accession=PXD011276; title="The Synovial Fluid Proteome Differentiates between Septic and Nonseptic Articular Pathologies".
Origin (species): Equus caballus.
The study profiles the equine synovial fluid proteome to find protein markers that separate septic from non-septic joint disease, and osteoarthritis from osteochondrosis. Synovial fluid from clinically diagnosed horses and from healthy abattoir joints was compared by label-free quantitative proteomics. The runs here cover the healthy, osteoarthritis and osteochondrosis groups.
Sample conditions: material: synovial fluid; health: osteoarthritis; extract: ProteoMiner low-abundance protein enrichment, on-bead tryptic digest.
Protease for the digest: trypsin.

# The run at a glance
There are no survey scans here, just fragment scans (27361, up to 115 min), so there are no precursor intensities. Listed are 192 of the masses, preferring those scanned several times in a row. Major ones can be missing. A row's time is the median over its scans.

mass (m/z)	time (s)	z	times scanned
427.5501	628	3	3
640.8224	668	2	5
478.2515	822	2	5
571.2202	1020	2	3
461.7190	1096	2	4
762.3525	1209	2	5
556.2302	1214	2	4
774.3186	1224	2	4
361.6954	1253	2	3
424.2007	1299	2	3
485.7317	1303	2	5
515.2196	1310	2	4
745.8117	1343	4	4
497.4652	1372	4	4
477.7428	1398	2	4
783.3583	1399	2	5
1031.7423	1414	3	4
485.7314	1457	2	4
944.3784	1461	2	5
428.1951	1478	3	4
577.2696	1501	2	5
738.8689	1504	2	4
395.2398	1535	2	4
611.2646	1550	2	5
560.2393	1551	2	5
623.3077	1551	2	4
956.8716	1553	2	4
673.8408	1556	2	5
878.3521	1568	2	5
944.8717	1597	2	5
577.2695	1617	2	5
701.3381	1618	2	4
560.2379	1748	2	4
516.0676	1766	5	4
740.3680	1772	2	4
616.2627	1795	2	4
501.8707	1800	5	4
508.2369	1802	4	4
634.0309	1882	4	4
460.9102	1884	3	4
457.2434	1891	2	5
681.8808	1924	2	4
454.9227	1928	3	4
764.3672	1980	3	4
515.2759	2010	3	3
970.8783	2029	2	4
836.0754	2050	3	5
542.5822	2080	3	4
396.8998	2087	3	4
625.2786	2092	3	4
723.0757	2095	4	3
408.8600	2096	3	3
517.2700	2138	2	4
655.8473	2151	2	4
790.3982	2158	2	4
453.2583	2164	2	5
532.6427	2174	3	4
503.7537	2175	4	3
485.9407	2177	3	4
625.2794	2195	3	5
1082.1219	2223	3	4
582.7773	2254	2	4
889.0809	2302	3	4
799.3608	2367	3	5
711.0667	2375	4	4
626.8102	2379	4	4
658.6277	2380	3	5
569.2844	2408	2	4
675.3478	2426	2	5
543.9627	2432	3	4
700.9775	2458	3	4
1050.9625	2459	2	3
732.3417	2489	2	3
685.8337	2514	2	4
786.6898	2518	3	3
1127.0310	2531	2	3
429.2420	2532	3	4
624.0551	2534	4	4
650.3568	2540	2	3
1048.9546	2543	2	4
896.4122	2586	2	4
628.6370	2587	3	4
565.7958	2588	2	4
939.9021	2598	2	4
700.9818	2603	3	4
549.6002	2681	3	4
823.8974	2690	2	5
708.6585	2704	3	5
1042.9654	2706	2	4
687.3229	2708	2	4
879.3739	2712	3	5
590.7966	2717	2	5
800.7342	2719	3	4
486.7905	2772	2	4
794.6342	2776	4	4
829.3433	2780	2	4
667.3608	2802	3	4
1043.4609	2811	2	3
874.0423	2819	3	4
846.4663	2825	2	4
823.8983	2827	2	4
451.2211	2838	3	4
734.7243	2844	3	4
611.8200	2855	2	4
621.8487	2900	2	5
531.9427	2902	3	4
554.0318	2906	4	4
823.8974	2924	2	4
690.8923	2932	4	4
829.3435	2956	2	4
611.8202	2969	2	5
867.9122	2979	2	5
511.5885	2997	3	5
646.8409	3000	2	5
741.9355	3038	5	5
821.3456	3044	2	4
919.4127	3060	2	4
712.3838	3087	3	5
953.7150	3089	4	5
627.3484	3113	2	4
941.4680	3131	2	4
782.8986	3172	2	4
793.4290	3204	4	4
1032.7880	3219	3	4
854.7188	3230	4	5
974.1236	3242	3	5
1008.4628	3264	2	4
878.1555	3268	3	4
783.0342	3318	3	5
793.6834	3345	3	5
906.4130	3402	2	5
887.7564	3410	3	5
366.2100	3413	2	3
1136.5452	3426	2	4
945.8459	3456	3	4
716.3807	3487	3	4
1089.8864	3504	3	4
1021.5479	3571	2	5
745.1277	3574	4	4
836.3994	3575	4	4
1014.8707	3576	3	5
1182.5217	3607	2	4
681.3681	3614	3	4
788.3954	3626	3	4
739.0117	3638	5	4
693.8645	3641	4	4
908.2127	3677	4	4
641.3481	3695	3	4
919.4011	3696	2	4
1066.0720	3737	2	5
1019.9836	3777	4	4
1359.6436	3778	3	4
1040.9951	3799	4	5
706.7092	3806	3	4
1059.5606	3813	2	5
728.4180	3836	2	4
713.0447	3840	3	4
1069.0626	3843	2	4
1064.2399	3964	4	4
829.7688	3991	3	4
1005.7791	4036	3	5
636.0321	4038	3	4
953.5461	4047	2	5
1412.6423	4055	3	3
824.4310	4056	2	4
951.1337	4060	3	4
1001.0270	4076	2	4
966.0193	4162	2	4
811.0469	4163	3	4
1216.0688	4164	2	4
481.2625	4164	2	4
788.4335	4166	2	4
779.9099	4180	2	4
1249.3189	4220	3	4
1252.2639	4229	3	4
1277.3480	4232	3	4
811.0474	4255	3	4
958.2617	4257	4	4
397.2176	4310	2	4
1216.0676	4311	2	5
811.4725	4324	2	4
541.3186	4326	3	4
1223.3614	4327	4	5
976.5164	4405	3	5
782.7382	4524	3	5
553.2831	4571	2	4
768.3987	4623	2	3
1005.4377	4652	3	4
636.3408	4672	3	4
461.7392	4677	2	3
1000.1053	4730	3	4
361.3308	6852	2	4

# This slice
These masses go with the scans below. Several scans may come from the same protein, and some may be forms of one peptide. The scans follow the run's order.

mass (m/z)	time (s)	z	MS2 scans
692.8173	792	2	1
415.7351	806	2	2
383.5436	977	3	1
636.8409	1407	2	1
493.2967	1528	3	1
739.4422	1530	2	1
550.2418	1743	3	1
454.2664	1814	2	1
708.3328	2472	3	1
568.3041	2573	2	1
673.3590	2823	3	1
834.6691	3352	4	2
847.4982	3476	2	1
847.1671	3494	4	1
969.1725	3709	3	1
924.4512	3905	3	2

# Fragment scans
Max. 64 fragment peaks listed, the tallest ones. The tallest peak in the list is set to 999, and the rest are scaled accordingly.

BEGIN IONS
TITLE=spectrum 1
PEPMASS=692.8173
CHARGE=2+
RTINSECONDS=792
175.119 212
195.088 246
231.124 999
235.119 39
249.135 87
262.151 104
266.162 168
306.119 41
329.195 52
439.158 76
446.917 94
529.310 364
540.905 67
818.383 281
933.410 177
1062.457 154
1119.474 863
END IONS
Best candidate: KHGEDC[+57.0215]EPAVSR - 0.99
Source protein: Histidine-rich glycoprotein (hrg, A0A915VF08)
Assignments: [(175.119, "y(1)"), (195.088, "int HG"), (249.135, "b(2)-NH3"), (262.151, "y(2)"), (266.162, "b(2)"), (439.158, "int HGED"), (529.310, "y(5)"), (818.383, "y(7)"), (933.410, "y(8)"), (1062.457, "y(9)"), (1119.474, "y(10)")]

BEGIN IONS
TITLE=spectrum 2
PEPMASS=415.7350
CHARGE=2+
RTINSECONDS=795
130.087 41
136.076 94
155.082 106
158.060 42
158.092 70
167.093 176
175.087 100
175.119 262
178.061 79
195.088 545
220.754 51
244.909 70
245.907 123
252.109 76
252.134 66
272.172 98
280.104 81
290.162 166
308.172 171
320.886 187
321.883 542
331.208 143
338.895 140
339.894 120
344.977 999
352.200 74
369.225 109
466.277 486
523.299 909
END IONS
Best candidate: LGHGPPPR - 0.99
Source protein: Histidine-rich glycoprotein (hrg, A0A915VF08)
Assignments: [(158.092, "y(1)-NH3"), (175.119, "y(1)"), (252.109, "int GHG"), (252.134, "int GPP"), (272.172, "y(2)"), (290.162, "b(3)-H2O"), (308.172, "b(3)"), (352.200, "y(3)-NH3"), (369.225, "y(3)"), (466.277, "y(4)"), (523.299, "y(5)")]

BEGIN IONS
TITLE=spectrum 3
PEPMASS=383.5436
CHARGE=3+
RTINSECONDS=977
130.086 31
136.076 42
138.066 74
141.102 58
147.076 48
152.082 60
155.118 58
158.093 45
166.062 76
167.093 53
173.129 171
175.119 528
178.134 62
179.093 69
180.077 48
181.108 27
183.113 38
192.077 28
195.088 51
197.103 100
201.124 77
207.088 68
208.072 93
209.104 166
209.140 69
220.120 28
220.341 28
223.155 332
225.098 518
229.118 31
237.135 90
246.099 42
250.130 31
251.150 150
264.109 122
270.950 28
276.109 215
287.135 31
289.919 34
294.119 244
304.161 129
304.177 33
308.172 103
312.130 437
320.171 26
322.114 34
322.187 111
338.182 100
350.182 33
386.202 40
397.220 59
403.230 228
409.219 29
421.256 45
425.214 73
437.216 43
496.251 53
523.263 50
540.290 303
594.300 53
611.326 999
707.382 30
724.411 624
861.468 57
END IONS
Best candidate: LSSHIAHVER - 0.99
Source protein: Gelsolin (GSN, Q28372)
Assignments: [(158.093, "y(1)-NH3"), (173.129, "a(2)"), (175.119, "y(1)"), (181.108, "int AH-CO"), (183.113, "b(2)-H2O"), (197.103, "int SH-CO"), (201.124, "b(2)"), (207.088, "int SH-H2O"), (209.104, "int AH"), (209.140, "int HV-CO"), (223.155, "int HI-CO"), (225.098, "int SH"), (229.118, "int VE"), (237.135, "int HV"), (251.150, "int HI"), (287.135, "y(2)-NH3"), (294.119, "int SSH-H2O"), (304.161, "y(2)"), (308.172, "int AHV"), (312.130, "int SSH"), (320.171, "int SHI-H2O"), (322.187, "int HIA"), (338.182, "int SHI"), (386.202, "y(3)-NH3"), (397.220, "a(4)"), (403.230, "y(3)"), (409.219, "int SHIA"), (421.256, "int IAHV"), (425.214, "b(4)"), (437.216, "int AHVE"), (523.263, "y(4)-NH3"), (540.290, "y(4)"), (594.300, "y(5)-NH3"), (611.326, "y(5)"), (707.382, "y(6)-NH3"), (724.411, "y(6)"), (861.468, "y(7)")]

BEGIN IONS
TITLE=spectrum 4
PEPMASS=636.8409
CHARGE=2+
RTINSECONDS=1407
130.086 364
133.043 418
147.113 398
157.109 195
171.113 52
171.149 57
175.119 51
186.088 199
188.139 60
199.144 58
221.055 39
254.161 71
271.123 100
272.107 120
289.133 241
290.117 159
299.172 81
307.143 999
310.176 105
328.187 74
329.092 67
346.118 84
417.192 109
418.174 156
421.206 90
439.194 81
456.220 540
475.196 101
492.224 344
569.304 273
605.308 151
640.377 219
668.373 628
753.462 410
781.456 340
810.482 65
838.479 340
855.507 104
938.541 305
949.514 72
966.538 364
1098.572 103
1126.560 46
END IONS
Best candidate: RPSDIVIGQC[+57.0215]K - 0.99
Source protein: Histidine-rich glycoprotein (hrg, A0A915VF08)
Assignments: [(130.086, "y(1)-NH3"), (133.043, "imm(C(cam))"), (147.113, "y(1)"), (171.113, "int IG"), (186.088, "int GQ"), (254.161, "b(2)"), (289.133, "y(2)-H2O"), (290.117, "y(2)-NH3"), (299.172, "int IGQ"), (307.143, "y(2)"), (328.187, "int DIV"), (346.118, "int GQC[+57.0215]"), (417.192, "y(3)-H2O"), (418.174, "y(3)-NH3"), (439.194, "b(4)-NH3"), (456.220, "b(4)"), (475.196, "y(4)-NH3"), (492.224, "y(4)"), (569.304, "b(5)"), (605.308, "y(5)"), (640.377, "a(6)"), (668.373, "b(6)"), (753.462, "a(7)"), (781.456, "b(7)"), (810.482, "a(8)"), (838.479, "b(8)"), (938.541, "a(9)"), (949.514, "b(9)-NH3"), (966.538, "b(9)"), (1098.572, "a(10)"), (1126.560, "b(10)")]

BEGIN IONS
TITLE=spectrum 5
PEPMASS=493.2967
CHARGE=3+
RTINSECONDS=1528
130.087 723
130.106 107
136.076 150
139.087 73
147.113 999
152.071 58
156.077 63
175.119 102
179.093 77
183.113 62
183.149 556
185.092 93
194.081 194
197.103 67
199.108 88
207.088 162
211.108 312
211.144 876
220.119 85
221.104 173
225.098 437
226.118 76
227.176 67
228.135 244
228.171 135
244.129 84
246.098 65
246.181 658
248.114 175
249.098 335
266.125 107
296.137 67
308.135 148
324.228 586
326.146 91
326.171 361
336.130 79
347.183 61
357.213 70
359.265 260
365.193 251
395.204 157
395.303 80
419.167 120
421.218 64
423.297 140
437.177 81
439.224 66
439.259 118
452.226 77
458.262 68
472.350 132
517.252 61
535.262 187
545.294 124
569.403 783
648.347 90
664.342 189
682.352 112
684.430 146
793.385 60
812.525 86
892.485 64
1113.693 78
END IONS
Best candidate: VQHSTLKDPLIVK - 0.99
Source protein: Beta-2-microglobulin (B2M, P30441)
Assignments: [(130.087, "y(1)-NH3"), (147.113, "y(1)"), (183.149, "int PL-CO"), (197.103, "int HS-CO"), (207.088, "int HS-H2O"), (211.108, "b(2)-NH3"), (211.144, "int PL"), (225.098, "int HS"), (227.176, "int LI"), (228.135, "b(2)"), (228.171, "y(2)-H2O"), (244.129, "int KD"), (246.181, "y(2)"), (266.125, "int QH"), (308.135, "int HST-H2O"), (324.228, "int PLI"), (326.146, "int HST"), (326.171, "int DPL"), (347.183, "b(3)-H2O"), (357.213, "int LKD"), (359.265, "y(3)"), (365.193, "b(3)"), (423.297, "int PLIV"), (452.226, "b(4)"), (458.262, "int TLKD"), (472.350, "y(4)"), (535.262, "b(5)-H2O"), (569.403, "y(5)"), (648.347, "b(6)-H2O"), (684.430, "y(6)"), (812.525, "y(7)"), (1113.693, "y(10)")]

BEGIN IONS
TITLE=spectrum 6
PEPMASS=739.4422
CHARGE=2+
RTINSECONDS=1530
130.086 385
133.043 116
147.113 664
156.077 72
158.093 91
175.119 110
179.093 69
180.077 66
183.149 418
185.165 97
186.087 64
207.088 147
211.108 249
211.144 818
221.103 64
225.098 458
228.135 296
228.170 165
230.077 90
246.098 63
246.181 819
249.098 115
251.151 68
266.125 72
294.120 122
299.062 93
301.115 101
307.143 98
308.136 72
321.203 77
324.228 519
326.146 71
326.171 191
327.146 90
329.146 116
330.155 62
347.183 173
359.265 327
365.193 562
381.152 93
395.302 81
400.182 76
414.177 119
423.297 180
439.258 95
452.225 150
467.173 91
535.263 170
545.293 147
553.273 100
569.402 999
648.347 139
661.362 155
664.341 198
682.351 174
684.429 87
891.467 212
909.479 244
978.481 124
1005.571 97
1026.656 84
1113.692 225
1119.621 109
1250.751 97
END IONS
The same neutral mass as scan 5, in a different charge state and at about the same time. The peaks in common include that scan's b(3), b(4), y(1), y(2), y(3), y(5), y(6) and y(10).
Best candidate: VQHSTLKDPLIVK - 0.99
Source protein: Beta-2-microglobulin (B2M, P30441)
Assignments: [(130.086, "y(1)-NH3"), (147.113, "y(1)"), (183.149, "int PL-CO"), (207.088, "int HS-H2O"), (211.108, "b(2)-NH3"), (211.144, "int PL"), (225.098, "int HS"), (228.135, "b(2)"), (228.170, "y(2)-H2O"), (246.181, "y(2)"), (266.125, "int QH"), (308.136, "int HST-H2O"), (324.228, "int PLI"), (326.146, "int HST"), (326.171, "int DPL"), (347.183, "b(3)-H2O"), (359.265, "y(3)"), (365.193, "b(3)"), (423.297, "int PLIV"), (439.258, "int DPLI"), (452.225, "b(4)"), (535.263, "b(5)-H2O"), (553.273, "b(5)"), (569.402, "y(5)"), (648.347, "b(6)-H2O"), (684.429, "y(6)"), (891.467, "b(8)-H2O"), (909.479, "b(8)"), (1026.656, "y(9)"), (1113.692, "y(10)"), (1119.621, "b(10)"), (1250.751, "y(11)")]
Probable co-eluting peptide: VNDAVTTDGVQTTR (2+), giving y(1) 175.119, b(3) 329.146, b(4) 400.182, y(6) 661.362, y(9) 978.481

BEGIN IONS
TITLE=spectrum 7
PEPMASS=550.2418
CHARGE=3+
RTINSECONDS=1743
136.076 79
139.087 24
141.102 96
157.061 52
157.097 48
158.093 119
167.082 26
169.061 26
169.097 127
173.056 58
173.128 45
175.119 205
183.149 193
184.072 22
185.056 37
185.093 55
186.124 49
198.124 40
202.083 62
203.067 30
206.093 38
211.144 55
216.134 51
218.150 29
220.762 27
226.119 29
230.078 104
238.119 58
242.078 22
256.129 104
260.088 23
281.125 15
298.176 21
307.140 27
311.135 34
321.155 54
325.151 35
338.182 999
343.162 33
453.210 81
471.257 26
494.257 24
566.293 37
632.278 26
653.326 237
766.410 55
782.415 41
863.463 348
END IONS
Best candidate: ISHAGEYTC[+57.0215]EYYR - 0.60
Source protein: Ig-like domain-containing protein (LOC100630360, A0A9L0S9H7), if the peptide is right
Assignments: [(136.076, "imm(Y)"), (158.093, "y(1)-NH3"), (173.128, "a(2)"), (175.119, "y(1)"), (307.140, "y(4)-NH3++"), (321.155, "y(2)-NH3"), (338.182, "b(3)")]

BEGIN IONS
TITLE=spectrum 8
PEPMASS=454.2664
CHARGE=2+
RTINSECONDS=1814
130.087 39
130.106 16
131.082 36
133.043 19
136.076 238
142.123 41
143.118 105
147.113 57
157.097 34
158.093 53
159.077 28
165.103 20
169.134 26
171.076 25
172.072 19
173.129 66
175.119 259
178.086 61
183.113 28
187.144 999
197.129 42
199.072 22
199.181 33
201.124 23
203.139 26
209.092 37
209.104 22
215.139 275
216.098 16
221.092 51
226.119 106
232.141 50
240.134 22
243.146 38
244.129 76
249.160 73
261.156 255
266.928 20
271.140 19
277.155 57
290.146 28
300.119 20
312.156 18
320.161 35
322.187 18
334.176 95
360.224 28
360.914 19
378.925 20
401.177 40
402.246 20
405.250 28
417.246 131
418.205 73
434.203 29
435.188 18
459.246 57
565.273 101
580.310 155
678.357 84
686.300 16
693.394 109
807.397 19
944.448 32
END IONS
Best candidate: TLIYGVNK - 0.99
Source protein: a variant or close relative of Immmunoglobulin lambda light chain variable region (IGL, A0A0A1E981)
Assignments: [(130.087, "y(1)-NH3"), (136.076, "imm(Y)"), (147.113, "y(1)"), (157.097, "int GV"), (187.144, "a(2)"), (197.129, "b(2)-H2O"), (215.139, "b(2)"), (221.092, "int YG"), (243.146, "y(2)-H2O"), (244.129, "y(2)-NH3"), (249.160, "int IY-CO"), (261.156, "y(2)"), (271.140, "int GVN"), (277.155, "int IY"), (320.161, "int YGV"), (334.176, "int IYG"), (360.224, "y(3)"), (417.246, "y(4)"), (434.203, "int YGVN"), (580.310, "y(5)"), (693.394, "y(6)")]

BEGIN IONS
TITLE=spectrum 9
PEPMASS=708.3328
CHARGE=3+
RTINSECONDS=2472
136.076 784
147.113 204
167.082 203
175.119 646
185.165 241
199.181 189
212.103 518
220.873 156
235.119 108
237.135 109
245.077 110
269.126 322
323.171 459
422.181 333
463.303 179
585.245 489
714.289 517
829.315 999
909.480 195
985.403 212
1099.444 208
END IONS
Best candidate: LLVHTDFTPNGVDEYSC[+57.0215]R - 0.90
Source protein: Beta-2-microglobulin (B2M, P30441)
Assignments: [(136.076, "imm(Y)"), (175.119, "y(1)"), (199.181, "a(2)"), (212.103, "int PN"), (237.135, "int VH"), (245.077, "int DE"), (269.126, "int PNG"), (422.181, "y(3)"), (463.303, "b(4)"), (585.245, "y(4)"), (714.289, "y(5)"), (829.315, "y(6)"), (909.480, "b(8)-H2O"), (985.403, "y(8)"), (1099.444, "y(9)")]

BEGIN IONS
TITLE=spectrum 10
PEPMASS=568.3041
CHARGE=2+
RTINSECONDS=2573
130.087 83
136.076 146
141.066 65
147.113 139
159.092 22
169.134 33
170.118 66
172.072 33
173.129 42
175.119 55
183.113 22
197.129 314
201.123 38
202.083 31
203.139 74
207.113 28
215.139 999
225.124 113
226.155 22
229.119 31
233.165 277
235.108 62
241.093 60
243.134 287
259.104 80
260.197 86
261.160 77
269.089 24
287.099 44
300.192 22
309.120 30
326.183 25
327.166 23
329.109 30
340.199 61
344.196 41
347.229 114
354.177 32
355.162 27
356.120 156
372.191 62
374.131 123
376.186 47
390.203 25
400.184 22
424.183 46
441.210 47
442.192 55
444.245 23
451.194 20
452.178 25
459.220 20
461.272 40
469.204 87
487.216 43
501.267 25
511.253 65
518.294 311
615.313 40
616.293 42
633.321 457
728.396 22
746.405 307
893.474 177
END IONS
Best candidate: ELFLDGNSIK - 0.99
Source protein: Carboxypeptidase N subunit 2 (CPN2, A0A9L0SFU2)
Assignments: [(130.087, "y(1)-NH3"), (147.113, "y(1)"), (172.072, "int GN"), (173.129, "int SI-CO"), (183.113, "int SI-H2O"), (201.123, "int SI"), (202.083, "int NS"), (215.139, "a(2)"), (225.124, "b(2)-H2O"), (229.119, "int LD"), (233.165, "int LF-CO"), (241.093, "int GNS-H2O"), (243.134, "b(2)"), (259.104, "int GNS"), (260.197, "y(2)"), (261.160, "int LF"), (287.099, "int DGN"), (347.229, "y(3)"), (372.191, "b(3)-H2O"), (374.131, "int DGNS"), (376.186, "int FLD"), (390.203, "b(3)"), (400.184, "int LDGN"), (444.245, "y(4)-NH3"), (461.272, "y(4)"), (501.267, "y(5)-NH3"), (518.294, "y(5)"), (615.313, "y(6)-H2O"), (616.293, "y(6)-NH3"), (633.321, "y(6)"), (728.396, "y(7)-H2O"), (746.405, "y(7)"), (893.474, "y(8)")]

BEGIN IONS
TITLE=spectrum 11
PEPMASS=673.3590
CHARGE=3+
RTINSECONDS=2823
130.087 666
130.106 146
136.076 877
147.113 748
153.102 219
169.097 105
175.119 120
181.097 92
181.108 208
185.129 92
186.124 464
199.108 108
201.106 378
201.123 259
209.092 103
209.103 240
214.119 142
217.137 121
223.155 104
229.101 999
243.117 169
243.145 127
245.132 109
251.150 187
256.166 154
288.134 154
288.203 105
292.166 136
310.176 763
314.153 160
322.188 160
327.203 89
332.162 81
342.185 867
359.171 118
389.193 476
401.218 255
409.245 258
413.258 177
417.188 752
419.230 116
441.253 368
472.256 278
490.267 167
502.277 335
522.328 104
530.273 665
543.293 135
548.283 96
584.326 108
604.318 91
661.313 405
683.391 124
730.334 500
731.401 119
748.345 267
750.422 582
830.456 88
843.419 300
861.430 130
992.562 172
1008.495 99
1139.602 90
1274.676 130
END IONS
Best candidate: EPAHLMSLFGGKPMIVYK - 0.90
Source protein: Gelsolin (GSN, Q28372)
Assignments: [(130.087, "y(1)-NH3"), (136.076, "imm(Y)"), (147.113, "y(1)"), (169.097, "int PA"), (181.108, "int AH-CO"), (186.124, "int GK"), (199.108, "a(2)"), (201.106, "int PM-CO"), (201.123, "int SL"), (209.092, "b(2)-H2O"), (209.103, "int AH"), (217.137, "int LM-CO"), (223.155, "int HL-CO"), (229.101, "int PM"), (243.145, "int GGK"), (245.132, "int LM"), (251.150, "int HL"), (292.166, "y(2)-H2O"), (310.176, "y(2)"), (314.153, "int LMS-H2O"), (322.188, "int AHL"), (332.162, "int LMS"), (342.185, "int PMI"), (409.245, "y(3)"), (417.188, "b(4)-H2O"), (441.253, "int PMIV"), (522.328, "y(4)"), (530.273, "b(5)-H2O"), (548.283, "b(5)"), (604.318, "int PMIVY"), (661.313, "b(6)-H2O"), (748.345, "b(7)-H2O"), (750.422, "y(6)"), (861.430, "b(8)-H2O"), (992.562, "y(9)"), (1008.495, "b(9)-H2O")]

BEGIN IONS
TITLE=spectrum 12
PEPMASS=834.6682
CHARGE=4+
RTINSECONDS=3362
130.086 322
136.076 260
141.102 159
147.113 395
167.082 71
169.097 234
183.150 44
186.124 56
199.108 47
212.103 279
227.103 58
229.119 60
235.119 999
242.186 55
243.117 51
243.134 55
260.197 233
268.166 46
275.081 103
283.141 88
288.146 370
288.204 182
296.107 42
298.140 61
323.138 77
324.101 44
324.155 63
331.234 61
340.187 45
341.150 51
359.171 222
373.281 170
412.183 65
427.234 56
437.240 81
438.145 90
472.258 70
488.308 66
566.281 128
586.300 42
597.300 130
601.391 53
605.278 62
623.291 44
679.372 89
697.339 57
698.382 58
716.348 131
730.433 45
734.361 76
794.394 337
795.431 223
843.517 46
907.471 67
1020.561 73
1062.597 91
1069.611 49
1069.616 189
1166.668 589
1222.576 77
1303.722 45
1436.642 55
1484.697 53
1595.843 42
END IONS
Best candidate: HPAENGKPNFLNC[+57.0215]YVSGFHPPEIEIDLLK - 0.90
Source protein: Beta-2-microglobulin (B2M, P30441)
Assignments: [(130.086, "y(1)-NH3"), (136.076, "imm(Y)"), (141.102, "int PA-CO"), (147.113, "y(1)"), (169.097, "int PA"), (186.124, "int GK"), (199.108, "int PE-CO"), (212.103, "int PN"), (227.103, "int PE"), (229.119, "int ID"), (235.119, "b(2)"), (242.186, "y(2)-H2O"), (243.134, "int EI"), (260.197, "y(2)"), (275.081, "int NC[+57.0215]"), (288.146, "b(3)-H2O"), (296.107, "int C[+57.0215]Y-CO"), (298.140, "int PAE"), (324.101, "int C[+57.0215]Y"), (324.155, "int PPE"), (340.187, "int PEI"), (359.171, "b(7)-NH3++"), (373.281, "y(3)"), (412.183, "int PAEN"), (437.240, "int PPEI"), (438.145, "int NC[+57.0215]Y"), (472.258, "int PNFL"), (488.308, "y(4)"), (566.281, "int PPEIE"), (586.300, "int PNFLN"), (597.300, "int PAENGK"), (601.391, "y(5)"), (697.339, "int PEIEID"), (716.348, "b(7)-H2O"), (730.433, "y(6)"), (734.361, "b(7)"), (843.517, "y(7)"), (1069.616, "y(9)"), (1166.668, "y(10)"), (1303.722, "y(11)")]

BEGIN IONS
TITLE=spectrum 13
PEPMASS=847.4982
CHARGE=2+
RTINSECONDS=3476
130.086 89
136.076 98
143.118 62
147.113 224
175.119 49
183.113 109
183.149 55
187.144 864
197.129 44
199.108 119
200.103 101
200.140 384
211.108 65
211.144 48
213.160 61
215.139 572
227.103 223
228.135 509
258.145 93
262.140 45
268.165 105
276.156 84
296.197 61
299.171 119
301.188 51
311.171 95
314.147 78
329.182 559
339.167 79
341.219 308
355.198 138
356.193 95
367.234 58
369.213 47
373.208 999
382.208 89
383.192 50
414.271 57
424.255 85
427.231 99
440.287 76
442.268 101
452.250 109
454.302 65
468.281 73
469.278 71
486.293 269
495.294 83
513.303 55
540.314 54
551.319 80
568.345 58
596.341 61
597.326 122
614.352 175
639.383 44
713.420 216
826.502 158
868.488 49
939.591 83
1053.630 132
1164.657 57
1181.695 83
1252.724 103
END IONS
Best candidate: TLNLAQNLLVQLPEK - 0.99
Source protein: Carboxypeptidase N subunit 2 (CPN2, A0A9L0SFU2)
Assignments: [(130.086, "y(1)-NH3"), (147.113, "y(1)"), (183.149, "int LP-CO"), (187.144, "a(2)"), (197.129, "b(2)-H2O"), (199.108, "int PE-CO"), (200.103, "int AQ"), (200.140, "int LN-CO"), (211.144, "int LP"), (213.160, "int LV"), (215.139, "b(2)"), (227.103, "int PE"), (228.135, "int LN"), (258.145, "y(2)-H2O"), (276.156, "y(2)"), (299.171, "int NLA"), (301.188, "a(3)"), (311.171, "b(3)-H2O"), (314.147, "int AQN"), (329.182, "b(3)"), (341.219, "int LNL"), (355.198, "y(3)-H2O"), (356.193, "int QNL"), (373.208, "y(3)"), (414.271, "a(4)"), (424.255, "b(4)-H2O"), (427.231, "int NLAQ"), (440.287, "int NLLV"), (442.268, "b(4)"), (454.302, "int LLVQ"), (468.281, "y(4)-H2O"), (469.278, "int QNLL"), (486.293, "y(4)"), (495.294, "b(5)-H2O"), (513.303, "b(5)"), (596.341, "y(5)-H2O"), (597.326, "y(5)-NH3"), (614.352, "y(5)"), (713.420, "y(6)"), (826.502, "y(7)"), (868.488, "b(8)"), (939.591, "y(8)"), (1053.630, "y(9)"), (1164.657, "y(10)-NH3"), (1181.695, "y(10)"), (1252.724, "y(11)")]

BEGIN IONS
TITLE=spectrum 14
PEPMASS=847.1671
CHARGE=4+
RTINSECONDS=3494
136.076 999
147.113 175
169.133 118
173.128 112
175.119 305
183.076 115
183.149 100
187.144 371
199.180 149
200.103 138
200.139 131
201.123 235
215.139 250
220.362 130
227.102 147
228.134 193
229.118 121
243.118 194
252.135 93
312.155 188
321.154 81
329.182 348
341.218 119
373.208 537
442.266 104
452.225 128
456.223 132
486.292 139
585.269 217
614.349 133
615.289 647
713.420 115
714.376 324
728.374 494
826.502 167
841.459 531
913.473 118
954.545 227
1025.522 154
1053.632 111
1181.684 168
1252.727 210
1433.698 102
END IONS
Best candidate: VEGSNKVPVDPATYGQFYGGDSYIILYNYR - 0.90
Source protein: Gelsolin (GSN, Q28372)
Assignments: [(136.076, "imm(Y)"), (175.119, "y(1)"), (201.123, "a(2)"), (229.118, "b(2)"), (312.155, "int PVD"), (321.154, "y(2)-NH3"), (452.225, "y(3)"), (615.289, "y(4)"), (714.376, "b(7)"), (728.374, "y(5)"), (841.459, "y(6)"), (954.545, "y(7)"), (1025.522, "b(10)"), (1433.698, "y(12)")]
Probable co-eluting peptide: TLNLAQNLLVQLPEK (2+), giving y(1) 147.113, b(2) 215.139, b(3) 329.182, y(3) 373.208, b(4) 442.266, y(4) 486.292, y(5) 614.349, y(6) 713.420, y(7) 826.502, y(9) 1053.632, y(10) 1181.684, y(11) 1252.727

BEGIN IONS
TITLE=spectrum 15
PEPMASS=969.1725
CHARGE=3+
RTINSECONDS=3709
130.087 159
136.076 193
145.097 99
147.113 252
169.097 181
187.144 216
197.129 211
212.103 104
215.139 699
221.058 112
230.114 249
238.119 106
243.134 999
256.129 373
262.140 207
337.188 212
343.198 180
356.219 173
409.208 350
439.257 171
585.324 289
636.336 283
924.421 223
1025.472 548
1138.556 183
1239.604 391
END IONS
Best candidate: LELTQPASVSVALGQTATITC[+57.0215]QGGIFDK - 0.90
Source protein: Immmunoglobulin lambda light chain variable region (IGL, A0A0A1E417)
Assignments: [(130.087, "y(1)-NH3"), (147.113, "y(1)"), (169.097, "int PA"), (212.103, "int TQ-H2O"), (215.139, "a(2)"), (230.114, "int TQ"), (238.119, "int PAS-H2O"), (243.134, "b(2)"), (256.129, "int PAS"), (262.140, "y(2)"), (343.198, "int LTQ"), (356.219, "b(3)"), (409.208, "y(3)"), (439.257, "b(4)-H2O"), (585.324, "b(5)"), (636.336, "y(6)"), (924.421, "y(8)"), (1025.472, "y(9)"), (1138.556, "y(10)"), (1239.604, "y(11)")]

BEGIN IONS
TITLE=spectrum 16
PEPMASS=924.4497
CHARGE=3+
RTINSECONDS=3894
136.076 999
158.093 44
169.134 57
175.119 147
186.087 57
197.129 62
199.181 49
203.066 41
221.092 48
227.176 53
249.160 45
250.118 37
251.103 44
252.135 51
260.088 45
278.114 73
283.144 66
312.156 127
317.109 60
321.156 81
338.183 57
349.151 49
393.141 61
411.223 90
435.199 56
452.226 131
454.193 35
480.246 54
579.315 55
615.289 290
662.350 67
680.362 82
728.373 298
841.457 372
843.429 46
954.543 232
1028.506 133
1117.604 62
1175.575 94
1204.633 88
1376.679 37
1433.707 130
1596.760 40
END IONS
Relative to scan 14, the neutral mass is about 614.31 Da lighter. Recurring here: that scan's y(1), y(3), y(4), y(5), y(6), y(7) and y(12).
Best candidate: VPVDPATYGQFYGGDSYIILYNYR - 0.98
Source protein: Gelsolin (GSN, Q28372)
Assignments: [(136.076, "imm(Y)"), (158.093, "y(1)-NH3"), (169.134, "a(2)"), (175.119, "y(1)"), (186.087, "int GQ"), (197.129, "b(2)"), (199.181, "int II-CO"), (203.066, "int DS"), (221.092, "int YG"), (227.176, "int II"), (250.118, "int YN-CO"), (251.103, "int SY"), (260.088, "int GDS"), (278.114, "int YN"), (312.156, "int PVD"), (317.109, "int GGDS"), (321.156, "y(2)-NH3"), (338.183, "y(2)"), (349.151, "int YGQ"), (393.141, "int YGGD"), (411.223, "b(4)"), (435.199, "y(3)-NH3"), (452.226, "y(3)"), (480.246, "int PVDPA"), (579.315, "b(6)"), (615.289, "y(4)"), (662.350, "b(7)-H2O"), (680.362, "b(7)"), (728.373, "y(5)"), (841.457, "y(6)"), (843.429, "b(8)"), (954.543, "y(7)"), (1028.506, "b(10)"), (1117.604, "y(8)"), (1175.575, "b(11)"), (1204.633, "y(9)"), (1376.679, "y(11)"), (1433.707, "y(12)"), (1596.760, "y(13)")]

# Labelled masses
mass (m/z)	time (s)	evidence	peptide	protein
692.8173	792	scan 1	KHGEDC[+57.0215]EPAVSR	hrg
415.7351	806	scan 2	LGHGPPPR	hrg
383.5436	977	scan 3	LSSHIAHVER	GSN
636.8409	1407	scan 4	RPSDIVIGQC[+57.0215]K	hrg
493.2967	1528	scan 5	VQHSTLKDPLIVK	B2M
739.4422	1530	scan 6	VQHSTLKDPLIVK	B2M
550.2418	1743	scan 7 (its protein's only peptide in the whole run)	ISHAGEYTC[+57.0215]EYYR (uncertain)	Ig-like domain-containing protein (A0A9L0S9H7), if the peptide is right (rests on one peptide)
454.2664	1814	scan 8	TLIYGVNK	a variant or close relative of IGL
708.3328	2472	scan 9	LLVHTDFTPNGVDEYSC[+57.0215]R	B2M
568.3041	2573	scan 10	ELFLDGNSIK	CPN2
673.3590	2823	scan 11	EPAHLMSLFGGKPMIVYK	GSN
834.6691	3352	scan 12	HPAENGKPNFLNC[+57.0215]YVSGFHPPEIEIDLLK	B2M
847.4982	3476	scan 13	TLNLAQNLLVQLPEK	CPN2
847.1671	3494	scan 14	VEGSNKVPVDPATYGQFYGGDSYIILYNYR	GSN
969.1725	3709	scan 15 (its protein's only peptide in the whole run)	LELTQPASVSVALGQTATITC[+57.0215]QGGIFDK	IGL (rests on one peptide)
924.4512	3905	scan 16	VPVDPATYGQFYGGDSYIILYNYR	GSN

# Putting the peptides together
- Scans 1, 2 and 4: 3 peptides of Histidine-rich glycoprotein (hrg, A0A915VF08). These scans cover residues 87-109 and 413-420 of its 509 residues.
- Scans 3, 11, 14 and 16: 4 peptides of Gelsolin (GSN, Q28372). These scans cover residues 359-368, 401-430 and 480-497 of its 731 residues.
- Scans 5, 6, 9 and 12: 3 peptides of Beta-2-microglobulin (B2M, P30441). These scans cover residues 33-61 and 83-113 of its 118 residues.
- Scans 10 and 13: 2 peptides of Carboxypeptidase N subunit 2 (CPN2, A0A9L0SFU2). These scans cover residues 216-230 and 264-273 of its 590 residues.